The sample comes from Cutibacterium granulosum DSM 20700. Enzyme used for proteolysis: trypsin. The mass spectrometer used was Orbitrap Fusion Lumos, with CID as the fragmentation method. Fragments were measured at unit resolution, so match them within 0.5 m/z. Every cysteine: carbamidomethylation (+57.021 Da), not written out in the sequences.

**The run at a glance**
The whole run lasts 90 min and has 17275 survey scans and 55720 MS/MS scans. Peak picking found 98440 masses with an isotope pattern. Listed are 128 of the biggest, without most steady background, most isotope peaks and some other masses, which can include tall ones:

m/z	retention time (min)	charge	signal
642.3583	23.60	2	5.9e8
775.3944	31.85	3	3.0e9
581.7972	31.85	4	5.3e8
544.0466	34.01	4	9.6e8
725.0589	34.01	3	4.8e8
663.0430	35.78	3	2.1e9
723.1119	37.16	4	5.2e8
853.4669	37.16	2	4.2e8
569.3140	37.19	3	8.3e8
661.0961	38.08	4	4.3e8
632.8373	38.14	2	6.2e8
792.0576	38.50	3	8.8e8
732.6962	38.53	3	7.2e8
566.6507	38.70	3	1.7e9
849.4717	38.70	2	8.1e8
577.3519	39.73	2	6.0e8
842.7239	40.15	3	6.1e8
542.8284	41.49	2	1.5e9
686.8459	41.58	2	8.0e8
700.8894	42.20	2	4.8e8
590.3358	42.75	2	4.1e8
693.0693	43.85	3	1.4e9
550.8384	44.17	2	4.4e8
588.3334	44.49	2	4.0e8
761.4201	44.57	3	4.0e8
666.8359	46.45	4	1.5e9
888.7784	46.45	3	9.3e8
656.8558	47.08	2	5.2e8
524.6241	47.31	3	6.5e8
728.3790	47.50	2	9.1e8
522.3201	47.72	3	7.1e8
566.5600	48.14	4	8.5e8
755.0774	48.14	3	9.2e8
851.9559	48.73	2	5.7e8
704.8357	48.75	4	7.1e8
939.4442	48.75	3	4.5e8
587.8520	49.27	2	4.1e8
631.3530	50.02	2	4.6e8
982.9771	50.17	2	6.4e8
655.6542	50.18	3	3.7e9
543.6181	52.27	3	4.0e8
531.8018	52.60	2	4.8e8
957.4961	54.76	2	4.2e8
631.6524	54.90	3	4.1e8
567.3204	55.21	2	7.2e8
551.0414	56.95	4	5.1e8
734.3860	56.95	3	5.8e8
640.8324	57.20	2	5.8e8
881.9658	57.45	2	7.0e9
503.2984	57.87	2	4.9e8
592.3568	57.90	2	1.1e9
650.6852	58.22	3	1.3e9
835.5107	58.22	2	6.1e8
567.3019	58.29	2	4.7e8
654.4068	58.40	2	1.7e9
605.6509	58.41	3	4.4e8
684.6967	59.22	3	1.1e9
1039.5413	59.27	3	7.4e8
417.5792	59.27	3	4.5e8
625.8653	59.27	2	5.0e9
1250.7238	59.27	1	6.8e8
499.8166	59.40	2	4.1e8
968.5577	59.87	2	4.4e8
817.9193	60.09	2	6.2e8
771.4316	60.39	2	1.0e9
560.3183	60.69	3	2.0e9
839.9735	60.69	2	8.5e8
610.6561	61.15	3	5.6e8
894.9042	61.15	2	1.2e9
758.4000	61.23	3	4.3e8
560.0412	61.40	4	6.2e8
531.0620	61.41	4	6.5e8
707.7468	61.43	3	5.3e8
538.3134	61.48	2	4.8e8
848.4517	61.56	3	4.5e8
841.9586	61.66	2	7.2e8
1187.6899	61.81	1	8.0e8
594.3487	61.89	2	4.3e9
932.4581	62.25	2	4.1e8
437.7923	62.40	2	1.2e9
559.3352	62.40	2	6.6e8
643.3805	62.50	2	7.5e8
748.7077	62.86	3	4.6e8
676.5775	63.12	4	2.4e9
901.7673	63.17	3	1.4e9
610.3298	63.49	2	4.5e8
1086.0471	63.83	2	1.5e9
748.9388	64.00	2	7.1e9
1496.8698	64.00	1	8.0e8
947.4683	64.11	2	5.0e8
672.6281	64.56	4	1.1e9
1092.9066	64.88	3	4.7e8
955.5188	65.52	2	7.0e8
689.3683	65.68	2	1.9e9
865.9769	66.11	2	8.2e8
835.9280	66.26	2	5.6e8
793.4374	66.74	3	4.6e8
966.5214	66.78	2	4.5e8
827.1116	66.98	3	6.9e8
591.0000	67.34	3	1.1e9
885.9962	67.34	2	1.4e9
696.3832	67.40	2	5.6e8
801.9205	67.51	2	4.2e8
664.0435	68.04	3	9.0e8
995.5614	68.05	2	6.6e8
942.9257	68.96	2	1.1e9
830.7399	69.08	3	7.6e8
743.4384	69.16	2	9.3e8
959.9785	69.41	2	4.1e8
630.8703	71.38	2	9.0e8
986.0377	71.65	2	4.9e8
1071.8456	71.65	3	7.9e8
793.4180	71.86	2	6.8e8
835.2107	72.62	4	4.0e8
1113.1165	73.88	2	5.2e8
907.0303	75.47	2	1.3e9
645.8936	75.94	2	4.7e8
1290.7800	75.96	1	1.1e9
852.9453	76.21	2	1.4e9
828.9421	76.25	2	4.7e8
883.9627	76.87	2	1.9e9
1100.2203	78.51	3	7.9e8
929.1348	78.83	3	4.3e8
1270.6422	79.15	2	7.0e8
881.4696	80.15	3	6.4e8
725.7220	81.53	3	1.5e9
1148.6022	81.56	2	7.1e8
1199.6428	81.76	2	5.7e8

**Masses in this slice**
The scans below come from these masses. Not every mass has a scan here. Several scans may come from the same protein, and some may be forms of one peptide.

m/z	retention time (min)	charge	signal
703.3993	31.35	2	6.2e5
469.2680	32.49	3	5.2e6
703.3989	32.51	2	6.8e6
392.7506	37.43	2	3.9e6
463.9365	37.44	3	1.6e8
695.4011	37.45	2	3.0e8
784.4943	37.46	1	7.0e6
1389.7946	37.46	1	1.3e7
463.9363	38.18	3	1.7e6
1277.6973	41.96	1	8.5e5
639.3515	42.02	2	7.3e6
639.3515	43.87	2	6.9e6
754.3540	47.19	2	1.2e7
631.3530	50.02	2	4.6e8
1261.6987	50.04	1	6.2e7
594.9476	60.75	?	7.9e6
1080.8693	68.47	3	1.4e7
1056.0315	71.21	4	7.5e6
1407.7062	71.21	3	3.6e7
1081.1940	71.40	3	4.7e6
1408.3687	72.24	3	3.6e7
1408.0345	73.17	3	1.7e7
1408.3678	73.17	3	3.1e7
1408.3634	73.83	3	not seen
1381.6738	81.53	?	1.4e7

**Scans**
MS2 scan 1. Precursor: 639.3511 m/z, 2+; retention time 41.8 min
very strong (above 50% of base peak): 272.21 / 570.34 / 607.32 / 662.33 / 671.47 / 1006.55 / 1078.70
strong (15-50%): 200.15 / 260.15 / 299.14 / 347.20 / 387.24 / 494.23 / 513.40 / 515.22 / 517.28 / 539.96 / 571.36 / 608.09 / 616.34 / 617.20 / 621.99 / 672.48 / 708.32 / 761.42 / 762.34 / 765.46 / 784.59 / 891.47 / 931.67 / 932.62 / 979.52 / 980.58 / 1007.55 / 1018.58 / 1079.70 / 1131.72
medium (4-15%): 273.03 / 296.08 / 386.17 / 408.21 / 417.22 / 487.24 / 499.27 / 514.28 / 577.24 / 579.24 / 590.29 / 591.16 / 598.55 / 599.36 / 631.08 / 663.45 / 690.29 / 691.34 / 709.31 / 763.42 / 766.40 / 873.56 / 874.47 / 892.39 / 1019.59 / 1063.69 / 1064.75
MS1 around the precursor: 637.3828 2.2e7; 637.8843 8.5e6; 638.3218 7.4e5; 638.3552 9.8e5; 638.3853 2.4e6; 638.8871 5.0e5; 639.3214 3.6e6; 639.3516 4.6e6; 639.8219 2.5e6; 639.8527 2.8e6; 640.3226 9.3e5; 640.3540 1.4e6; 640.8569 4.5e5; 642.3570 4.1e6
Annotated peaks: y_2 at 260.15 | y_5 at 513.40 | y_6 at 570.34 | y_7 at 671.47 | y_8 at 784.59 | y_9 at 931.67 | y_10 at 1078.70 | y_10++ at 539.96 | b_2 at 200.15 | b_3 at 347.20 | b_4 at 494.23 | b_5 at 607.32 | b_6 at 708.32 | b_7 at 765.46 | b_10 at 1018.58 | b_11 at 1131.72 | b_5-NH3 at 590.29 | b_6-H2O at 690.29 | b_6-NH3 at 691.34 | a_5 at 579.24 | a_9 at 891.47 | y_5 M+1 at 514.28 | y_6 M+1 at 571.36 | y_7 M+1 at 672.48 | b_6 M+1 at 709.31 | b_7 M+1 at 766.40 | y_9 M+1 at 932.62 | b_10 M+1 at 1019.59 | y_10 M+1 at 1079.70
Candidate: AQM(+15.99)FITGPGVIK, confident, 99%

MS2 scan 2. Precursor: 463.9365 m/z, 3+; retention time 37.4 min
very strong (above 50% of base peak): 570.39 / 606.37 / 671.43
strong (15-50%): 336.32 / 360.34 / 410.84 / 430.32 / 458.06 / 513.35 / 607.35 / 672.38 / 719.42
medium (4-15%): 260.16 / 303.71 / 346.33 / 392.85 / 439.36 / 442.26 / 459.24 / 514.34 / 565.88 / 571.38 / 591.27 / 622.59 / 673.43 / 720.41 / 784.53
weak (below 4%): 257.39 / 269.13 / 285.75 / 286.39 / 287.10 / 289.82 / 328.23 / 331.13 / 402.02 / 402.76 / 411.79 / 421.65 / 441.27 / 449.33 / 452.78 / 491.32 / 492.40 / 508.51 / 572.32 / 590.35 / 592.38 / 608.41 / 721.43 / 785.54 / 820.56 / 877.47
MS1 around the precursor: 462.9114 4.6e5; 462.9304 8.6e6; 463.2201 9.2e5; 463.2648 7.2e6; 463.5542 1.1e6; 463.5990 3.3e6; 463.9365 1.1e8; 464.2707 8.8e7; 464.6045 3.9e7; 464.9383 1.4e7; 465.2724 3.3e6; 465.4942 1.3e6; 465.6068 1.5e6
Against scan 1, this peptide measures about 112.10 Da heavier. Shared peaks include that scan's y_2, y_5, y_6, y_7 and y_8. Moved by the same mass: scan 1's b_4 to 606.37 (b_5 here), b_5 to 719.42 (b_6 here), b_6 to 820.56 (b_7 here), b_7 to 877.47 (b_8 here).
Annotated peaks: y_2 at 260.16 | y_5 at 513.35 | y_5++ at 257.39 | y_6 at 570.39 | y_6++ at 285.75 | y_7 at 671.43 | y_7++ at 336.32 | y_8 at 784.53 | y_8++ at 392.85 | b_5 at 606.37 | b_5++ at 303.71 | b_6 at 719.42 | b_6++ at 360.34 | b_7 at 820.56 | b_7++ at 410.84 | b_8 at 877.47 | b_8++ at 439.36 | b_11++ at 565.88 | b_4-NH3 at 442.26 | b_8-H2O++ at 430.32 | parent-H2O+++ at 458.06 | y_5 M+1 at 514.34 | y_6 M+1 at 571.38 | b_5 M+1 at 607.35 | y_7 M+1 at 672.38 | b_6 M+1 at 720.41 | y_8 M+1 at 785.54
Candidate: KAQMFITGPGVIK, confident, 99%

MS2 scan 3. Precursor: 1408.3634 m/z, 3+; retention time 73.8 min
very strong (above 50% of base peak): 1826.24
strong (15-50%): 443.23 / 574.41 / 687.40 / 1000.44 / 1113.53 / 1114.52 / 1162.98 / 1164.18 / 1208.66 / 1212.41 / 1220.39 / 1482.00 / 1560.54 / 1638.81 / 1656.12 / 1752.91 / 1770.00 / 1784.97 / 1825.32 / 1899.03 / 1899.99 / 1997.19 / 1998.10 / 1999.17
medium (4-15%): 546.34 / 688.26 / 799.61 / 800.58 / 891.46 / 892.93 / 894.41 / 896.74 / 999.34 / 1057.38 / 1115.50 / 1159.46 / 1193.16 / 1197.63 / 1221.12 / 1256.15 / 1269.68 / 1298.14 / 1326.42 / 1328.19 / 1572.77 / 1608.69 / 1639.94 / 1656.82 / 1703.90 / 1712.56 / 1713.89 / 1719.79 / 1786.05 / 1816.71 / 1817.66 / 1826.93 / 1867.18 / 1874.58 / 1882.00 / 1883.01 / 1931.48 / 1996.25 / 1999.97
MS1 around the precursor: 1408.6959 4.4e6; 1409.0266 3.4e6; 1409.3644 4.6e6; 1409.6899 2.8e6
Annotated peaks: y_19++ at 1057.38 | y_21++ at 1162.98 | y_22++ at 1220.39 | y_23++ at 1269.68 | y_24++ at 1326.42 | y_30++ at 1656.12 | y_33++ at 1825.32 | b_5 at 574.41 | b_7 at 799.61 | b_12++ at 687.40 | b_14 at 1572.77 | b_16 at 1784.97 | b_17 at 1899.03 | b_18 at 1996.25 | y_17-H2O at 1867.18 | y_31-H2O++ at 1703.90 | y_35-H2O+++ at 1298.14 | b_4-H2O at 443.23 | a_5 at 546.34 | y_34++ or b_17-NH3 at 1882.00 | b_17 M+1 at 1899.99
Candidate: LLSFLPQNN(+0.98)TEDAQIVNPNNDVSPDESLRDVVPLDTN(+0.98)K, doubtful, 15% or LLSFLPQNNTEDAQ(+0.98)IVNPNNDVSPDESLRDVVPLDTN(+0.98)K, doubtful, 10% or LLSFLPQNN(+0.98)TEDAQIVNPNN(+0.98)DVSPDESLRDVVPLDTNK, doubtful, 10% or LLSFLPQN(+0.98)NTEDAQIVNPNNDVSPDESLRDVVPLDTN(+0.98)K, doubtful, 5%
Too few site-determining ions to place the modification firmly.

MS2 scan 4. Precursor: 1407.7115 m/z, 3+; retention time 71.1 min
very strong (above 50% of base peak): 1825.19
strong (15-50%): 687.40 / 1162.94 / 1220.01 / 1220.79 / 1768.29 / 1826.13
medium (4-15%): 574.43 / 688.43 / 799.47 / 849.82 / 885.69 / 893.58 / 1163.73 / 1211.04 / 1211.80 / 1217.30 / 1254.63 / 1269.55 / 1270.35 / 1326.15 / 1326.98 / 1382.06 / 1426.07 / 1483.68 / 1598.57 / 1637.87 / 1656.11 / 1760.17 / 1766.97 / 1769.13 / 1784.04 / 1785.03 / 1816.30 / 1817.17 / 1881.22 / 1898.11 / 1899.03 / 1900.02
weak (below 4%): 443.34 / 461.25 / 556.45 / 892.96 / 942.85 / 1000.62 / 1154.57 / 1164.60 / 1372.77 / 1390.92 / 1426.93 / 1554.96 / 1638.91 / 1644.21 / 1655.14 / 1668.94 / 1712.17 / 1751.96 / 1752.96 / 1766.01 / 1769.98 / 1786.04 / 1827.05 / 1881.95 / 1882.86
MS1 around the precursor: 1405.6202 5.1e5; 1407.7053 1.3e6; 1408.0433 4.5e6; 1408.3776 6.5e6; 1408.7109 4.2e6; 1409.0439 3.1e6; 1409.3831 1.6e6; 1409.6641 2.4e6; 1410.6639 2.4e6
Annotated peaks: y_6 at 687.40 | y_8 at 885.69 | y_9 at 1000.62 | y_16 at 1785.03 | y_21++ at 1162.94 | y_22++ at 1220.01 | y_23++ at 1269.55 | y_24++ at 1326.15 | y_30++ at 1655.14 | y_31++ at 1712.17 | b_4 at 461.25 | b_5 at 574.43 | b_7 at 799.47 | b_12 at 1372.77 | b_16 at 1784.04 | b_17 at 1898.11 | b_30++ at 1668.94 | b_32++ at 1768.29 | b_5-H2O at 556.45 | b_16-H2O at 1766.01 | b_33++ or y_33-NH3++ at 1816.30 | y_6 M+1 at 688.43 | y_16 M+1 at 1786.04 | b_17 M+1 at 1899.03
Candidate: LLSFLPQNNTEDAQIVNPNNDVSPDESLRDVVPLDTNK, fairly confident, 90%

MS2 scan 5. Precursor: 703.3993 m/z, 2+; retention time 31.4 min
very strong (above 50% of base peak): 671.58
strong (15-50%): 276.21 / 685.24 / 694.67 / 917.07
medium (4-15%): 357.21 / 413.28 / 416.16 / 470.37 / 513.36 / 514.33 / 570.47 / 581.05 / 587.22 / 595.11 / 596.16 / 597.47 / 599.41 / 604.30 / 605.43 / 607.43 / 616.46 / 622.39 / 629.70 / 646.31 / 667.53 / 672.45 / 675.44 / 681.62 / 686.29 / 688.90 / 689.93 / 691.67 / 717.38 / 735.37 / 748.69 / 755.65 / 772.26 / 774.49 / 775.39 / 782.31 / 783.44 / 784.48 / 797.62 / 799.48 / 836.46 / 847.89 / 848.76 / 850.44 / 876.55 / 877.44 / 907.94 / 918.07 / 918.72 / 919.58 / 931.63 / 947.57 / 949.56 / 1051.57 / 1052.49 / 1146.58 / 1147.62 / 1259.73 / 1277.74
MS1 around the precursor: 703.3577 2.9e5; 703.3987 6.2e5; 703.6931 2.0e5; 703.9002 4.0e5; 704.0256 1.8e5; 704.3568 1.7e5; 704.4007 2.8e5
Against scan 2, this peptide measures about 16.00 Da heavier. Recurring here: that scan's y_5, y_6 and y_7. Moved by the same mass: that scan's b_5 to 622.39, b_6 to 735.37, b_7 to 836.46.
Annotated peaks: y_4 at 416.16 | y_5 at 513.36 | y_6 at 570.47 | y_7 at 671.58 | y_9 at 931.63 | y_12 at 1277.74 | b_5 at 622.39 | b_6 at 735.37 | b_7 at 836.46 | b_11 at 1146.58 | y_11-H2O++ at 595.11 | b_5-H2O at 604.30 | b_5-NH3 at 605.43 | b_6-H2O at 717.38 | b_8-NH3 at 876.55 | parent-H2O++ at 694.67 | y_7 M+1 at 672.45
Candidate: KAQM(+15.99)FITGPGVIK, confident, 99%

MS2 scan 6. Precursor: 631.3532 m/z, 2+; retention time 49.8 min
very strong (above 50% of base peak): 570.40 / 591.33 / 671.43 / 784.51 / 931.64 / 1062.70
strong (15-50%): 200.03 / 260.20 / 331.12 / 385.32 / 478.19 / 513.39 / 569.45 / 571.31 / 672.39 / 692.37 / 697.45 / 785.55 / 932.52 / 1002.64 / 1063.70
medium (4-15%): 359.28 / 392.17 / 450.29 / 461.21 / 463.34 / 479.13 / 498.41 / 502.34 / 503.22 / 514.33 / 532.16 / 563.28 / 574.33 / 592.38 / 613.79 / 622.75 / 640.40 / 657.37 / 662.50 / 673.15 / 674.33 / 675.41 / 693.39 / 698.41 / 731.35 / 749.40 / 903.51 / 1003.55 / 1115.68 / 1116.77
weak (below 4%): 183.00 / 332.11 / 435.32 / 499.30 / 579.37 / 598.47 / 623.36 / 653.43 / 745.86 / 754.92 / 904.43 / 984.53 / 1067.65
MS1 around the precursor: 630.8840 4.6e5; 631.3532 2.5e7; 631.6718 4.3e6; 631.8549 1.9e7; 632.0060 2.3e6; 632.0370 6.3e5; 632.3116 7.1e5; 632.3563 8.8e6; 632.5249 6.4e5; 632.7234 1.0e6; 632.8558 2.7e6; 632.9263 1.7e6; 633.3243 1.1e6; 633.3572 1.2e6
Compared with scan 1, this peptide measures about 16.00 Da lighter. The peaks in common include scan 1's b_2, y_2, y_5, y_6, y_7, y_8 and y_9. Shifted by that mass: that scan's b_3 to 331.12, b_4 to 478.19, b_5 to 591.33, b_6 to 692.37, b_7 to 749.40.
Annotated peaks: y_2 at 260.20 | y_3 at 359.28 | y_5 at 513.39 | y_6 at 570.40 | y_7 at 671.43 | y_8 at 784.51 | y_9 at 931.64 | y_10 at 1062.70 | y_10++ at 532.16 | b_2 at 200.03 | b_3 at 331.12 | b_4 at 478.19 | b_5 at 591.33 | b_6 at 692.37 | b_7 at 749.40 | b_9 at 903.51 | b_10 at 1002.64 | b_11 at 1115.68 | y_7-H2O at 653.43 | b_2-NH3 at 183.00 | b_4-NH3 at 461.21 | b_5-NH3 at 574.33 | b_6-H2O at 674.33 | b_7-H2O at 731.35 | b_10-H2O at 984.53 | a_4 at 450.29 | a_5 at 563.28 | b_4 M+1 at 479.13 | y_5 M+1 at 514.33 | y_6 M+1 at 571.31 | b_5 M+1 at 592.38 | y_7 M+1 at 672.39 | b_6 M+1 at 693.39 | y_8 M+1 at 785.55 | b_9 M+1 at 904.43 | y_9 M+1 at 932.52 | b_10 M+1 at 1003.55 | y_10 M+1 at 1063.70 | b_11 M+1 at 1116.77
Candidate: AQMFITGPGVIK, confident, 99%

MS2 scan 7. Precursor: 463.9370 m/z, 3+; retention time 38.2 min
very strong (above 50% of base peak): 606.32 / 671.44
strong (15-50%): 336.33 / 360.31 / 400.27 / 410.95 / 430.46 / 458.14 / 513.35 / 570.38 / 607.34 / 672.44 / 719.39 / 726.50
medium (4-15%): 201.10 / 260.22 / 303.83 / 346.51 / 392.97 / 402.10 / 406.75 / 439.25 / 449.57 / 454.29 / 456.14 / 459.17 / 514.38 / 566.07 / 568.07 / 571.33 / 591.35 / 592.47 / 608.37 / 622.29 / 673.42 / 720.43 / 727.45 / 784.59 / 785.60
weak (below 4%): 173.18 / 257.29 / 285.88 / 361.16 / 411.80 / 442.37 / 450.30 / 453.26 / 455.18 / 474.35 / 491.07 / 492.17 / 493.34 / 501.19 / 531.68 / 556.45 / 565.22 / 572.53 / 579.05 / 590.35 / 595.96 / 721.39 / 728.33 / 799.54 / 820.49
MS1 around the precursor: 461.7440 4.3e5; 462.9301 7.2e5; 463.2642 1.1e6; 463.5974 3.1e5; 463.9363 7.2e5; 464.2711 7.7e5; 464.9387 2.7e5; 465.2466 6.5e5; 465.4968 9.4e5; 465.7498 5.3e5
The same precursor as scan 2. The peaks in common include that scan's b_11++, y_2, y_5, y_6, y_6++, y_7, y_7++ and y_8.
Annotated peaks: y_2 at 260.22 | y_5 at 513.35 | y_6 at 570.38 | y_6++ at 285.88 | y_7 at 671.44 | y_7++ at 336.33 | y_8 at 784.59 | y_11++ at 595.96 | b_5 at 606.32 | b_6 at 719.39 | b_6++ at 360.31 | b_7 at 820.49 | b_7++ at 410.95 | b_8++ at 439.25 | b_11++ at 566.07 | b_8-H2O++ at 430.46 | parent-H2O+++ at 458.14 | y_5 M+1 at 514.38 | y_6 M+1 at 571.33 | b_5 M+1 at 607.34 | y_7 M+1 at 672.44 | b_6 M+1 at 720.43 | y_8 M+1 at 785.60
Candidate: KAQMFITGPGVIK, confident, 99%

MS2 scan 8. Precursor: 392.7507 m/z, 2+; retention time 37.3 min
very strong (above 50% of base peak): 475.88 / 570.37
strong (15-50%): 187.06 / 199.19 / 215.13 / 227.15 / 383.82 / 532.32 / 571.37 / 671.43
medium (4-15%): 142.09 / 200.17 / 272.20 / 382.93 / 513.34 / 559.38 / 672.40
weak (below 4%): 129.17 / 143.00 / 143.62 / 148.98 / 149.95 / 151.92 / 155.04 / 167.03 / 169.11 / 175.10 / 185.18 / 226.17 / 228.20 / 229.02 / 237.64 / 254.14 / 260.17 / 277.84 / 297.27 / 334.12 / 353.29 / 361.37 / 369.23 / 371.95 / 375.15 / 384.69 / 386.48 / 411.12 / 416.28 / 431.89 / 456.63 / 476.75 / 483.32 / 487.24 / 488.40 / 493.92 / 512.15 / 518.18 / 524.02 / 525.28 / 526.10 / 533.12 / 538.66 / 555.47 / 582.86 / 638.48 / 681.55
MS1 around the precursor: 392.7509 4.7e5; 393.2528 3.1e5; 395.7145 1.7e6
Compared with scan 6, this peptide measures about 477.21 Da lighter. Recurring here: scan 6's y_2, y_5, y_6 and y_7. Moved by the same mass: scan 6's b_6 to 215.13 (b_2 here), b_7 to 272.20 (b_3 here), b_10 to 525.28 (b_6 here), b_11 to 638.48 (b_7 here).
Annotated peaks: y_2 at 260.17 | y_4 at 416.28 | y_5 at 513.34 | y_6 at 570.37 | y_7 at 671.43 | b_2 at 215.13 | b_3 at 272.20 | b_6 at 525.28 | b_7 at 638.48 | b_3-H2O at 254.14 | a_2 at 187.06 | parent-H2O++ at 383.82 | y_6 M+1 at 571.37 | y_7 M+1 at 672.40
Candidate: ITGPGVIK, confident, 99%

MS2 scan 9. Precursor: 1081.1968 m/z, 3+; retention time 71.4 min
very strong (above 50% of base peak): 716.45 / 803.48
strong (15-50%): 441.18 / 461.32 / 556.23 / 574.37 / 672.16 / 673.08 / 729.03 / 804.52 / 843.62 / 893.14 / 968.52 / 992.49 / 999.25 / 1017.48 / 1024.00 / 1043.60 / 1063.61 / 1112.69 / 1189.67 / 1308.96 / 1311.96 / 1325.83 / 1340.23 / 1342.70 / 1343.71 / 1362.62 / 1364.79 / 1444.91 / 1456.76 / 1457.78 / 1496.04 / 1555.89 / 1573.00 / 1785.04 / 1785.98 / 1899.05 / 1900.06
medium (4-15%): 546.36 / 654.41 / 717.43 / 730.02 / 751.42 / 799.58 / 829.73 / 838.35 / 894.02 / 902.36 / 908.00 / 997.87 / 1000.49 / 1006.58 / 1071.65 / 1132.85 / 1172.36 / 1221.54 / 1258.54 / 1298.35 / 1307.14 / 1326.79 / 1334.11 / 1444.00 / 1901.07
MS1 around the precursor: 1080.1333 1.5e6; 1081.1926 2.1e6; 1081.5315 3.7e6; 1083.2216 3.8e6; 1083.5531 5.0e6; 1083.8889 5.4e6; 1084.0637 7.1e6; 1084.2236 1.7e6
Annotated peaks: y_6 at 716.45 | y_7 at 803.48 | y_9 at 1017.48 | y_12 at 1342.70 | y_12++ at 672.16 | y_13 at 1456.76 | y_13++ at 729.03 | y_18++ at 992.49 | y_22++ at 1221.54 | y_24++ at 1334.11 | b_4 at 461.32 | b_5 at 574.37 | b_7 at 799.58 | b_15++ at 843.62 | b_16 at 1785.04 | b_16++ at 893.14 | b_17 at 1899.05 | b_20++ at 1112.69 | b_24++ at 1311.96 | y_6 M+1 at 717.43 | y_7 M+1 at 804.52 | y_12 M+1 at 1343.71 | y_13 M+1 at 1457.78 | b_16 M+1 at 1785.98 | b_17 M+1 at 1900.06
Candidate: LLSFLPQNNTEDAQ(+0.98)IVNPNNDVSPDESLR picked at isotope +1, tentative, 60% or LLSFLPQ(+0.98)NNTEDAQIVNPNNDVSPDESLR picked at isotope +1, doubtful, 25%

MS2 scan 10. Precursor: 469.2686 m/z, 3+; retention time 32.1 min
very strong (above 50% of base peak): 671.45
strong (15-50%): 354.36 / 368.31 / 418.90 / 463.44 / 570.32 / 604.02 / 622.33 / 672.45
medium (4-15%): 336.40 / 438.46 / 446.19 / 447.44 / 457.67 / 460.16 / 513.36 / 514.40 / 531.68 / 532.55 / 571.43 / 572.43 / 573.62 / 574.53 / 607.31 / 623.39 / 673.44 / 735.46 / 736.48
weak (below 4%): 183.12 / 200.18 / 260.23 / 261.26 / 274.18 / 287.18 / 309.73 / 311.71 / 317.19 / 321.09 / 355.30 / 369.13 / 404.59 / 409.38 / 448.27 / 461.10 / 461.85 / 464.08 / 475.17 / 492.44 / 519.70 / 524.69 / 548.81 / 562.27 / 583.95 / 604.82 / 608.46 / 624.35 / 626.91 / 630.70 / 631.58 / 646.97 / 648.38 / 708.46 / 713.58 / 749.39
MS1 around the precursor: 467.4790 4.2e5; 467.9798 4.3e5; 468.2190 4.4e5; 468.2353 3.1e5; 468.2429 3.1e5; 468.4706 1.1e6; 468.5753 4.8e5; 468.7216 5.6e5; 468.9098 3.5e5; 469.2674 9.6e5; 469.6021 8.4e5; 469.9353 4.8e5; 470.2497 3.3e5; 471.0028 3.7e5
The same neutral mass as scan 5, at another charge. Shared peaks include that scan's b_5, b_6, y_5, y_6 and y_7.
Annotated peaks: y_2 at 260.23 | y_5 at 513.36 | y_6 at 570.32 | y_7 at 671.45 | y_7++ at 336.40 | y_11++ at 604.02 | b_2 at 200.18 | b_4 at 475.17 | b_5 at 622.33 | b_6 at 735.46 | b_6++ at 368.31 | b_7++ at 418.90 | parent-H2O+++ at 463.44 | b_5 M+1 at 623.39 | y_7 M+1 at 672.45
Candidate: KAQM(+15.99)FITGPGVIK, confident, 99%

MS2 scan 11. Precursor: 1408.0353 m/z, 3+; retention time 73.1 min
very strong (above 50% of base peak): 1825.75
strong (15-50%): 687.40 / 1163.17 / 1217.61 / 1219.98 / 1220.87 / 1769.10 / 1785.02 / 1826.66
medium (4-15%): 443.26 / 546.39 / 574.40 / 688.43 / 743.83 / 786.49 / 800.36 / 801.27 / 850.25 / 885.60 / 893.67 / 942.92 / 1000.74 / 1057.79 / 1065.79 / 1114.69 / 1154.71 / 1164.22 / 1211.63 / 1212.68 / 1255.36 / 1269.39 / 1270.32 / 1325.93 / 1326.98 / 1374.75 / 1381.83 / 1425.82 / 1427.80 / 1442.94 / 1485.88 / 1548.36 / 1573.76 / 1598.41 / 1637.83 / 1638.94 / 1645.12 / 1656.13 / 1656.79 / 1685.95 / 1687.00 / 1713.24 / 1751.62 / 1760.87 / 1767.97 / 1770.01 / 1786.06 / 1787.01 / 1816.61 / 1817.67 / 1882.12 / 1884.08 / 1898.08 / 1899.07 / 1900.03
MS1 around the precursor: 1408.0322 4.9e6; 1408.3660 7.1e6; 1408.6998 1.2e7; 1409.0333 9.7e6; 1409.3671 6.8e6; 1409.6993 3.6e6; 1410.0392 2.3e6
Annotated peaks: y_15++ at 850.25 | y_16++ at 893.67 | y_18++ at 1000.74 | y_19++ at 1057.79 | y_20++ at 1114.69 | y_21++ at 1163.17 | y_22++ at 1219.98 | y_23++ at 1269.39 | y_29++ at 1598.41 | b_5 at 574.40 | b_17 at 1898.08 | b_33++ at 1816.61 | b_4-H2O at 443.26 | a_5 at 546.39 | a_8 at 885.60
Candidate: LLSFLPQNNTEDAQIVNPNNDVSPDESLRDVVPLDTN(+0.98)K, tentative, 40% or LLSFLPQNNTEDAQIVNPNN(+0.98)DVSPDESLRDVVPLDTNK, doubtful, 15% or LLSFLPQNNTEDAQIVNPN(+0.98)NDVSPDESLRDVVPLDTNK, doubtful, 10%
Too few site-determining ions to place the modification firmly.

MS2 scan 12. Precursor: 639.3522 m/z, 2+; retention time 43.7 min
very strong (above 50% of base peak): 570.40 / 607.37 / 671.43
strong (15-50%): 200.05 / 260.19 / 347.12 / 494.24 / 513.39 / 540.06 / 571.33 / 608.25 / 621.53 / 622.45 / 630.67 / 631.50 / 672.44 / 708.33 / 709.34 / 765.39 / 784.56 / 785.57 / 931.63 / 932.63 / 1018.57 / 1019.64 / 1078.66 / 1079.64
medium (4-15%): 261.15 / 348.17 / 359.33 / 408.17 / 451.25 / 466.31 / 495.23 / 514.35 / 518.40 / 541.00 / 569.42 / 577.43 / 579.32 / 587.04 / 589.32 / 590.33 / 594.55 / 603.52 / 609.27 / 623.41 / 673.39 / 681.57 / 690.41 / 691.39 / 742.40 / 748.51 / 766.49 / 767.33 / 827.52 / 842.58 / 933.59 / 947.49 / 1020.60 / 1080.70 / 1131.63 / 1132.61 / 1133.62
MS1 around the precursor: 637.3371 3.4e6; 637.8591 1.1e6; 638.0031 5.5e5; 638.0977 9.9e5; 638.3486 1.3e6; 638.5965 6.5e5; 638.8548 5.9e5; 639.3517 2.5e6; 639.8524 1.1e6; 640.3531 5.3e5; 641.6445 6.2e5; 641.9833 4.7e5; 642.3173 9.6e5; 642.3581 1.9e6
The same precursor as scan 1, but 2 min later. Shared peaks include that scan's y_2, y_5, y_6, y_7, y_8, y_9, y_10 and y_10++.
Annotated peaks: y_2 at 260.19 | y_3 at 359.33 | y_5 at 513.39 | y_6 at 570.40 | y_7 at 671.43 | y_8 at 784.56 | y_9 at 931.63 | y_10 at 1078.66 | y_10++ at 540.06 | b_2 at 200.05 | b_3 at 347.12 | b_4 at 494.24 | b_5 at 607.37 | b_6 at 708.33 | b_7 at 765.39 | b_10 at 1018.57 | b_11 at 1131.63 | b_5-H2O at 589.32 | b_5-NH3 at 590.33 | b_6-H2O at 690.41 | b_7-NH3 at 748.51 | a_5 at 579.32 | y_9++ or a_4 at 466.31 | parent-H2O++ at 630.67 | y_5 M+1 at 514.35 | y_6 M+1 at 571.33 | b_5 M+1 at 608.25 | y_7 M+1 at 672.44 | b_6 M+1 at 709.34 | y_8 M+1 at 785.57 | y_9 M+1 at 932.63 | b_10 M+1 at 1019.64 | y_10 M+1 at 1079.64 | b_11 M+1 at 1132.61
Candidate: AQM(+15.99)FITGPGVIK, confident, 99%

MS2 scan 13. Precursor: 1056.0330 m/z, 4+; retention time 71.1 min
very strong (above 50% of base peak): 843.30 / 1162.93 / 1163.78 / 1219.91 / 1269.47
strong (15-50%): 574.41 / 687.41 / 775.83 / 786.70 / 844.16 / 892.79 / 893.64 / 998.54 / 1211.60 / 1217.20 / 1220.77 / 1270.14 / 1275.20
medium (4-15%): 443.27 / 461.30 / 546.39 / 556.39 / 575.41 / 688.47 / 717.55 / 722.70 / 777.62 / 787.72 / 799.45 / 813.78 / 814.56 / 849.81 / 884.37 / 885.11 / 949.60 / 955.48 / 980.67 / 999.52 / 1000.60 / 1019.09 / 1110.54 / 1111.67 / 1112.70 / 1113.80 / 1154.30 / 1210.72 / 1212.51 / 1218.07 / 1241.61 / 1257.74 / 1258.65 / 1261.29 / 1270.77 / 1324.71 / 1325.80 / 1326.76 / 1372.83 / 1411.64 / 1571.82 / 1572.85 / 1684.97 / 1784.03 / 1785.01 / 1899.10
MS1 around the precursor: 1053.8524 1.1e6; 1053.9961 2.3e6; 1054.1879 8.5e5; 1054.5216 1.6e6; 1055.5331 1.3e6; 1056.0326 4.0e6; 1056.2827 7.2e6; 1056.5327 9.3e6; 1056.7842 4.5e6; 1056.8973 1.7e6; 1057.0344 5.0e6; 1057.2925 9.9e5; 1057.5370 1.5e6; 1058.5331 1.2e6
Same neutral mass as scan 4, in a different charge state and at about the same time. Shared peaks include scan 4's b_12, b_16, y_6, y_9, y_21++, y_22++, y_23++ and y_24++.
Annotated peaks: y_6 at 687.41 | y_9 at 1000.60 | y_15++ at 849.81 | y_21++ at 1162.93 | y_21+++ at 775.83 | y_22++ at 1219.91 | y_22+++ at 813.78 | y_23++ at 1269.47 | y_24++ at 1325.80 | y_24+++ at 884.37 | b_4 at 461.30 | b_5 at 574.41 | b_7 at 799.45 | b_11 at 1257.74 | b_12 at 1372.83 | b_13++ at 722.70 | b_14 at 1571.82 | b_15 at 1684.97 | b_15++ at 843.30 | b_16 at 1784.03 | b_17++ at 949.60 | b_5-H2O at 556.39 | b_10-H2O at 1110.54 | b_10-NH3 at 1111.67 | a_5 at 546.39 | b_4-H2O or y_8++ at 443.27 | y_7 or b_14++ at 786.70 | b_16++ or y_16++ at 892.79 | b_5 M+1 at 575.41 | y_6 M+1 at 688.47 | b_10-NH3 M+1 at 1112.70 | b_14 M+1 at 1572.85
Candidate: LLSFLPQNNTEDAQIVNPNNDVSPDESLRDVVPLDTNK, fairly confident, 90%

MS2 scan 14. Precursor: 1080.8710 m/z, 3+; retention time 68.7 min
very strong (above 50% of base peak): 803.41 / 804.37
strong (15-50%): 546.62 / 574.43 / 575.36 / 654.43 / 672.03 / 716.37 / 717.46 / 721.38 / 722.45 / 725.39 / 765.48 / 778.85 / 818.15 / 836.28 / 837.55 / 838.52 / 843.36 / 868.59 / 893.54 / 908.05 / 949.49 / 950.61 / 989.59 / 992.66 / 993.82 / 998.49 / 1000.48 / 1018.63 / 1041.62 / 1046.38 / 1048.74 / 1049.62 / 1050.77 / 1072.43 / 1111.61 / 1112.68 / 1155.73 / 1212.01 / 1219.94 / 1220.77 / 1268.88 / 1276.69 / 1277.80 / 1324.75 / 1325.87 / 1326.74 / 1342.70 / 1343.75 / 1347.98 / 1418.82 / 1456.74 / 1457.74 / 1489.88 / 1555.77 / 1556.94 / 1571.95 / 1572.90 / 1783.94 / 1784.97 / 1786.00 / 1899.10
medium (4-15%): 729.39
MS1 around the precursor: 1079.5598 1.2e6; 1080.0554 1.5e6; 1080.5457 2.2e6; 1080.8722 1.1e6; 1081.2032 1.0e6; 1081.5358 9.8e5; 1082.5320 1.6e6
Annotated peaks: y_6 at 716.37 | y_7 at 803.41 | y_12 at 1343.75 | y_13 at 1457.74 | y_13++ at 729.39 | y_14++ at 778.85 | y_18++ at 992.66 | b_5 at 574.43 | b_14 at 1571.95 | b_15++ at 843.36 | b_16 at 1783.94 | b_17++ at 949.49 | b_20++ at 1112.68 | b_22++ at 1219.94 | y_9-NH3 at 1000.48 | y_21-H2O++ at 1155.73 | y_23-H2O++ at 1276.69 | b_10-NH3 at 1111.61 | b_14 M+1 at 1572.90 | b_16 M+1 at 1784.97
Candidate: LLSFLPQNNTEDAQIVNPNN(+0.98)DVSPDESLR, doubtful, 35% or LLSFLPQNNTEDAQIVNPN(+0.98)NDVSPDESLR, doubtful, 35% or LLSFLPQNNTEDAQIVN(+0.98)PNNDVSPDESLR, doubtful, 10%

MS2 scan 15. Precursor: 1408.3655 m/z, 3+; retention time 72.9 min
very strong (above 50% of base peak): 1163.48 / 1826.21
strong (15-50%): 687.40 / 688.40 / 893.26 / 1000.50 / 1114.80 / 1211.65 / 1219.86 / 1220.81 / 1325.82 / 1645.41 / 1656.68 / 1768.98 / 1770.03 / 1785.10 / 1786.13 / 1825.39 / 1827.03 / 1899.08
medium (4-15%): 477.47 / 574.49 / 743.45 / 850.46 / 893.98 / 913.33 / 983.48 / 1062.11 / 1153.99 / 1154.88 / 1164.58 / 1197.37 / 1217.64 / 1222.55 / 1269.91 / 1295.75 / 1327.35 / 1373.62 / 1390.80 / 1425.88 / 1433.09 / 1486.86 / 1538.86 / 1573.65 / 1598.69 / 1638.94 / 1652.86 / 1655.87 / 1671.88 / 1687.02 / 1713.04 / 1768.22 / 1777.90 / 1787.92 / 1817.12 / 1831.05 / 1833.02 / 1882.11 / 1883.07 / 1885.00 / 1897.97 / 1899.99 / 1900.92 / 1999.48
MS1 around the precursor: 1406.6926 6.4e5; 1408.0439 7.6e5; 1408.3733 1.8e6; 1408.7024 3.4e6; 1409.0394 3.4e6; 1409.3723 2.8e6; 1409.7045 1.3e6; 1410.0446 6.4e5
Annotated peaks: y_13 at 1486.86 | y_17 at 1885.00 | y_18++ at 1000.50 | y_20++ at 1114.80 | y_21++ at 1163.48 | y_25++ at 1390.80 | y_29++ at 1598.69 | y_30++ at 1655.87 | y_31++ at 1713.04 | y_33++ at 1825.39 | y_33+++ at 1217.64 | y_34++ at 1882.11 | b_5 at 574.49 | b_8 at 913.33 | b_17 at 1897.97 | b_22++ at 1219.86 | b_33++ at 1817.12 | y_9-H2O at 983.48
Candidate: LLSFLPQNNTEDAQIVNPNN(+0.98)DVSPDESLRDVVPLDTN(+0.98)K, doubtful, 25% or LLSFLPQNNTEDAQIVNPN(+0.98)NDVSPDESLRDVVPLDTN(+0.98)K, doubtful, 10% or LLSFLPQNNTEDAQ(+0.98)IVNPNNDVSPDESLRDVVPLDTN(+0.98)K, doubtful, 10% or LLSFLPQNN(+0.98)TEDAQIVNPNNDVSPDESLRDVVPLDTN(+0.98)K, doubtful, 10%
Too few site-determining ions to place the modification firmly.

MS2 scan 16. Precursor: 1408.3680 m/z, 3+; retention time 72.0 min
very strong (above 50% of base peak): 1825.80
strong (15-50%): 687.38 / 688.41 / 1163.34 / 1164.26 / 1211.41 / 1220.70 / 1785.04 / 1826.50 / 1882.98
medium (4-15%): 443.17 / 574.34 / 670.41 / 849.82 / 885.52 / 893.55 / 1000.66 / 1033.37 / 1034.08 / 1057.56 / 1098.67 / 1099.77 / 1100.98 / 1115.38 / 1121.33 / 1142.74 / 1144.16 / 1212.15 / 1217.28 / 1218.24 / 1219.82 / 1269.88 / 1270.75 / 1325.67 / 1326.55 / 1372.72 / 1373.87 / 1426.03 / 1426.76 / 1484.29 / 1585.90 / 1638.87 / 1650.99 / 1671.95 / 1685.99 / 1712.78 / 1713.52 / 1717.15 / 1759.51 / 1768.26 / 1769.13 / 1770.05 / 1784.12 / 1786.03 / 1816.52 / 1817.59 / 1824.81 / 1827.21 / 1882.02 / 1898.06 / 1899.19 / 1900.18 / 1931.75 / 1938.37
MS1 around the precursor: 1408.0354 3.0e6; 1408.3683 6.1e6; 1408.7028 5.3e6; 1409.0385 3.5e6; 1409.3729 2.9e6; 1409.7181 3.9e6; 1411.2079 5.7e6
Annotated peaks: y_16++ at 893.55 | y_18++ at 1000.66 | y_19++ at 1057.56 | y_20++ at 1115.38 | y_21++ at 1163.34 | y_22++ at 1220.70 | y_24++ at 1326.55 | y_31++ at 1712.78 | y_33++ at 1825.80 | y_33+++ at 1217.28 | y_34++ at 1882.02 | b_12 at 1372.72 | b_16 at 1784.12 | b_17 at 1898.06 | b_22++ at 1219.82 | y_6-H2O at 670.41 | y_33-H2O++ at 1816.52 | b_32-H2O++ at 1759.51 | b_5 or y_5-NH3 at 574.34 | b_12 M+1 at 1373.87
Candidate: LLSFLPQNNTEDAQIVNPN(+0.98)NDVSPDESLRDVVPLDTN(+0.98)K, doubtful, 35% or LLSFLPQNNTEDAQIVN(+0.98)PNNDVSPDESLRDVVPLDTN(+0.98)K, doubtful, 15% or LLSFLPQNNTEDAQIVNPNN(+0.98)DVSPDESLRDVVPLDTN(+0.98)K, doubtful, 10% or LLSFLPQNNTEDAQ(+0.98)IVNPNNDVSPDESLRDVVPLDTN(+0.98)K, doubtful, 5%
Too few site-determining ions to place the modification firmly.

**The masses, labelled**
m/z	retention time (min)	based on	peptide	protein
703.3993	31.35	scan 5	KAQM(+15.99)FITGPGVIK	Methylmalonyl-CoA carboxyltransferase (U1EZ43)
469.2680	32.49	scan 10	KAQM(+15.99)FITGPGVIK	Methylmalonyl-CoA carboxyltransferase (U1EZ43)
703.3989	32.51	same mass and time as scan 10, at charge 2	KAQM(+15.99)FITGPGVIK	Methylmalonyl-CoA carboxyltransferase (U1EZ43)
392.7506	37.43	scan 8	ITGPGVIK	Methylmalonyl-CoA carboxyltransferase (U1EZ43)
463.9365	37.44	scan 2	KAQMFITGPGVIK	Methylmalonyl-CoA carboxyltransferase (U1EZ43)
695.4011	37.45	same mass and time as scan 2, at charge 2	KAQMFITGPGVIK	Methylmalonyl-CoA carboxyltransferase (U1EZ43)
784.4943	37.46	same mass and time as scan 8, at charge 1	ITGPGVIK	Methylmalonyl-CoA carboxyltransferase (U1EZ43)
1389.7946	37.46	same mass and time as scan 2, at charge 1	KAQMFITGPGVIK	Methylmalonyl-CoA carboxyltransferase (U1EZ43)
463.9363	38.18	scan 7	KAQMFITGPGVIK	Methylmalonyl-CoA carboxyltransferase (U1EZ43)
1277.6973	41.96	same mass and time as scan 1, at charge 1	AQM(+15.99)FITGPGVIK	Methylmalonyl-CoA carboxyltransferase (U1EZ43)
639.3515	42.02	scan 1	AQM(+15.99)FITGPGVIK	Methylmalonyl-CoA carboxyltransferase (U1EZ43)
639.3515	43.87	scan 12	AQM(+15.99)FITGPGVIK	Methylmalonyl-CoA carboxyltransferase (U1EZ43)
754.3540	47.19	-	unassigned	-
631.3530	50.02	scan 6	AQMFITGPGVIK	Methylmalonyl-CoA carboxyltransferase (U1EZ43)
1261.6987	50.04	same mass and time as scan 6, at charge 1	AQMFITGPGVIK	Methylmalonyl-CoA carboxyltransferase (U1EZ43)
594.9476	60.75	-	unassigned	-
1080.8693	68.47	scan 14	LLSFLPQNNTEDAQIVNPNN(+0.98)DVSPDESLR (uncertain)	Methylmalonyl-CoA carboxyltransferase (U1EZ43)
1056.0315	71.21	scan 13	LLSFLPQNNTEDAQIVNPNNDVSPDESLRDVVPLDTNK	Methylmalonyl-CoA carboxyltransferase (U1EZ43)
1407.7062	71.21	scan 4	LLSFLPQNNTEDAQIVNPNNDVSPDESLRDVVPLDTNK	Methylmalonyl-CoA carboxyltransferase (U1EZ43)
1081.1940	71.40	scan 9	LLSFLPQNNTEDAQ(+0.98)IVNPNNDVSPDESLR picked at isotope +1 (uncertain)	Methylmalonyl-CoA carboxyltransferase (U1EZ43)
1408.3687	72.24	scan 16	LLSFLPQNNTEDAQIVNPN(+0.98)NDVSPDESLRDVVPLDTN(+0.98)K (only a guess)	Methylmalonyl-CoA carboxyltransferase (U1EZ43), if the peptide is right
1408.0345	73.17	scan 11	LLSFLPQNNTEDAQIVNPNNDVSPDESLRDVVPLDTN(+0.98)K (only a guess)	Methylmalonyl-CoA carboxyltransferase (U1EZ43), if the peptide is right
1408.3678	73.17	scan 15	LLSFLPQNNTEDAQIVNPNN(+0.98)DVSPDESLRDVVPLDTN(+0.98)K (only a guess)	Methylmalonyl-CoA carboxyltransferase (U1EZ43), if the peptide is right
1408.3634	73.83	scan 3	LLSFLPQNN(+0.98)TEDAQIVNPNNDVSPDESLRDVVPLDTN(+0.98)K (only a guess)	Methylmalonyl-CoA carboxyltransferase (U1EZ43), if the peptide is right
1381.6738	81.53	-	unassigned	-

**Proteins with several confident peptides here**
- Scans 1, 2, 4, 5, 6, 7, 8, 9, 10, 12, 13 and 14: 5 peptides of Methylmalonyl-CoA carboxyltransferase (H641_04588, U1EZ43). These scans cover residues 198-210 and 252-289 of its 524 residues. Scans 3, 11, 15 and 16 may belong here too.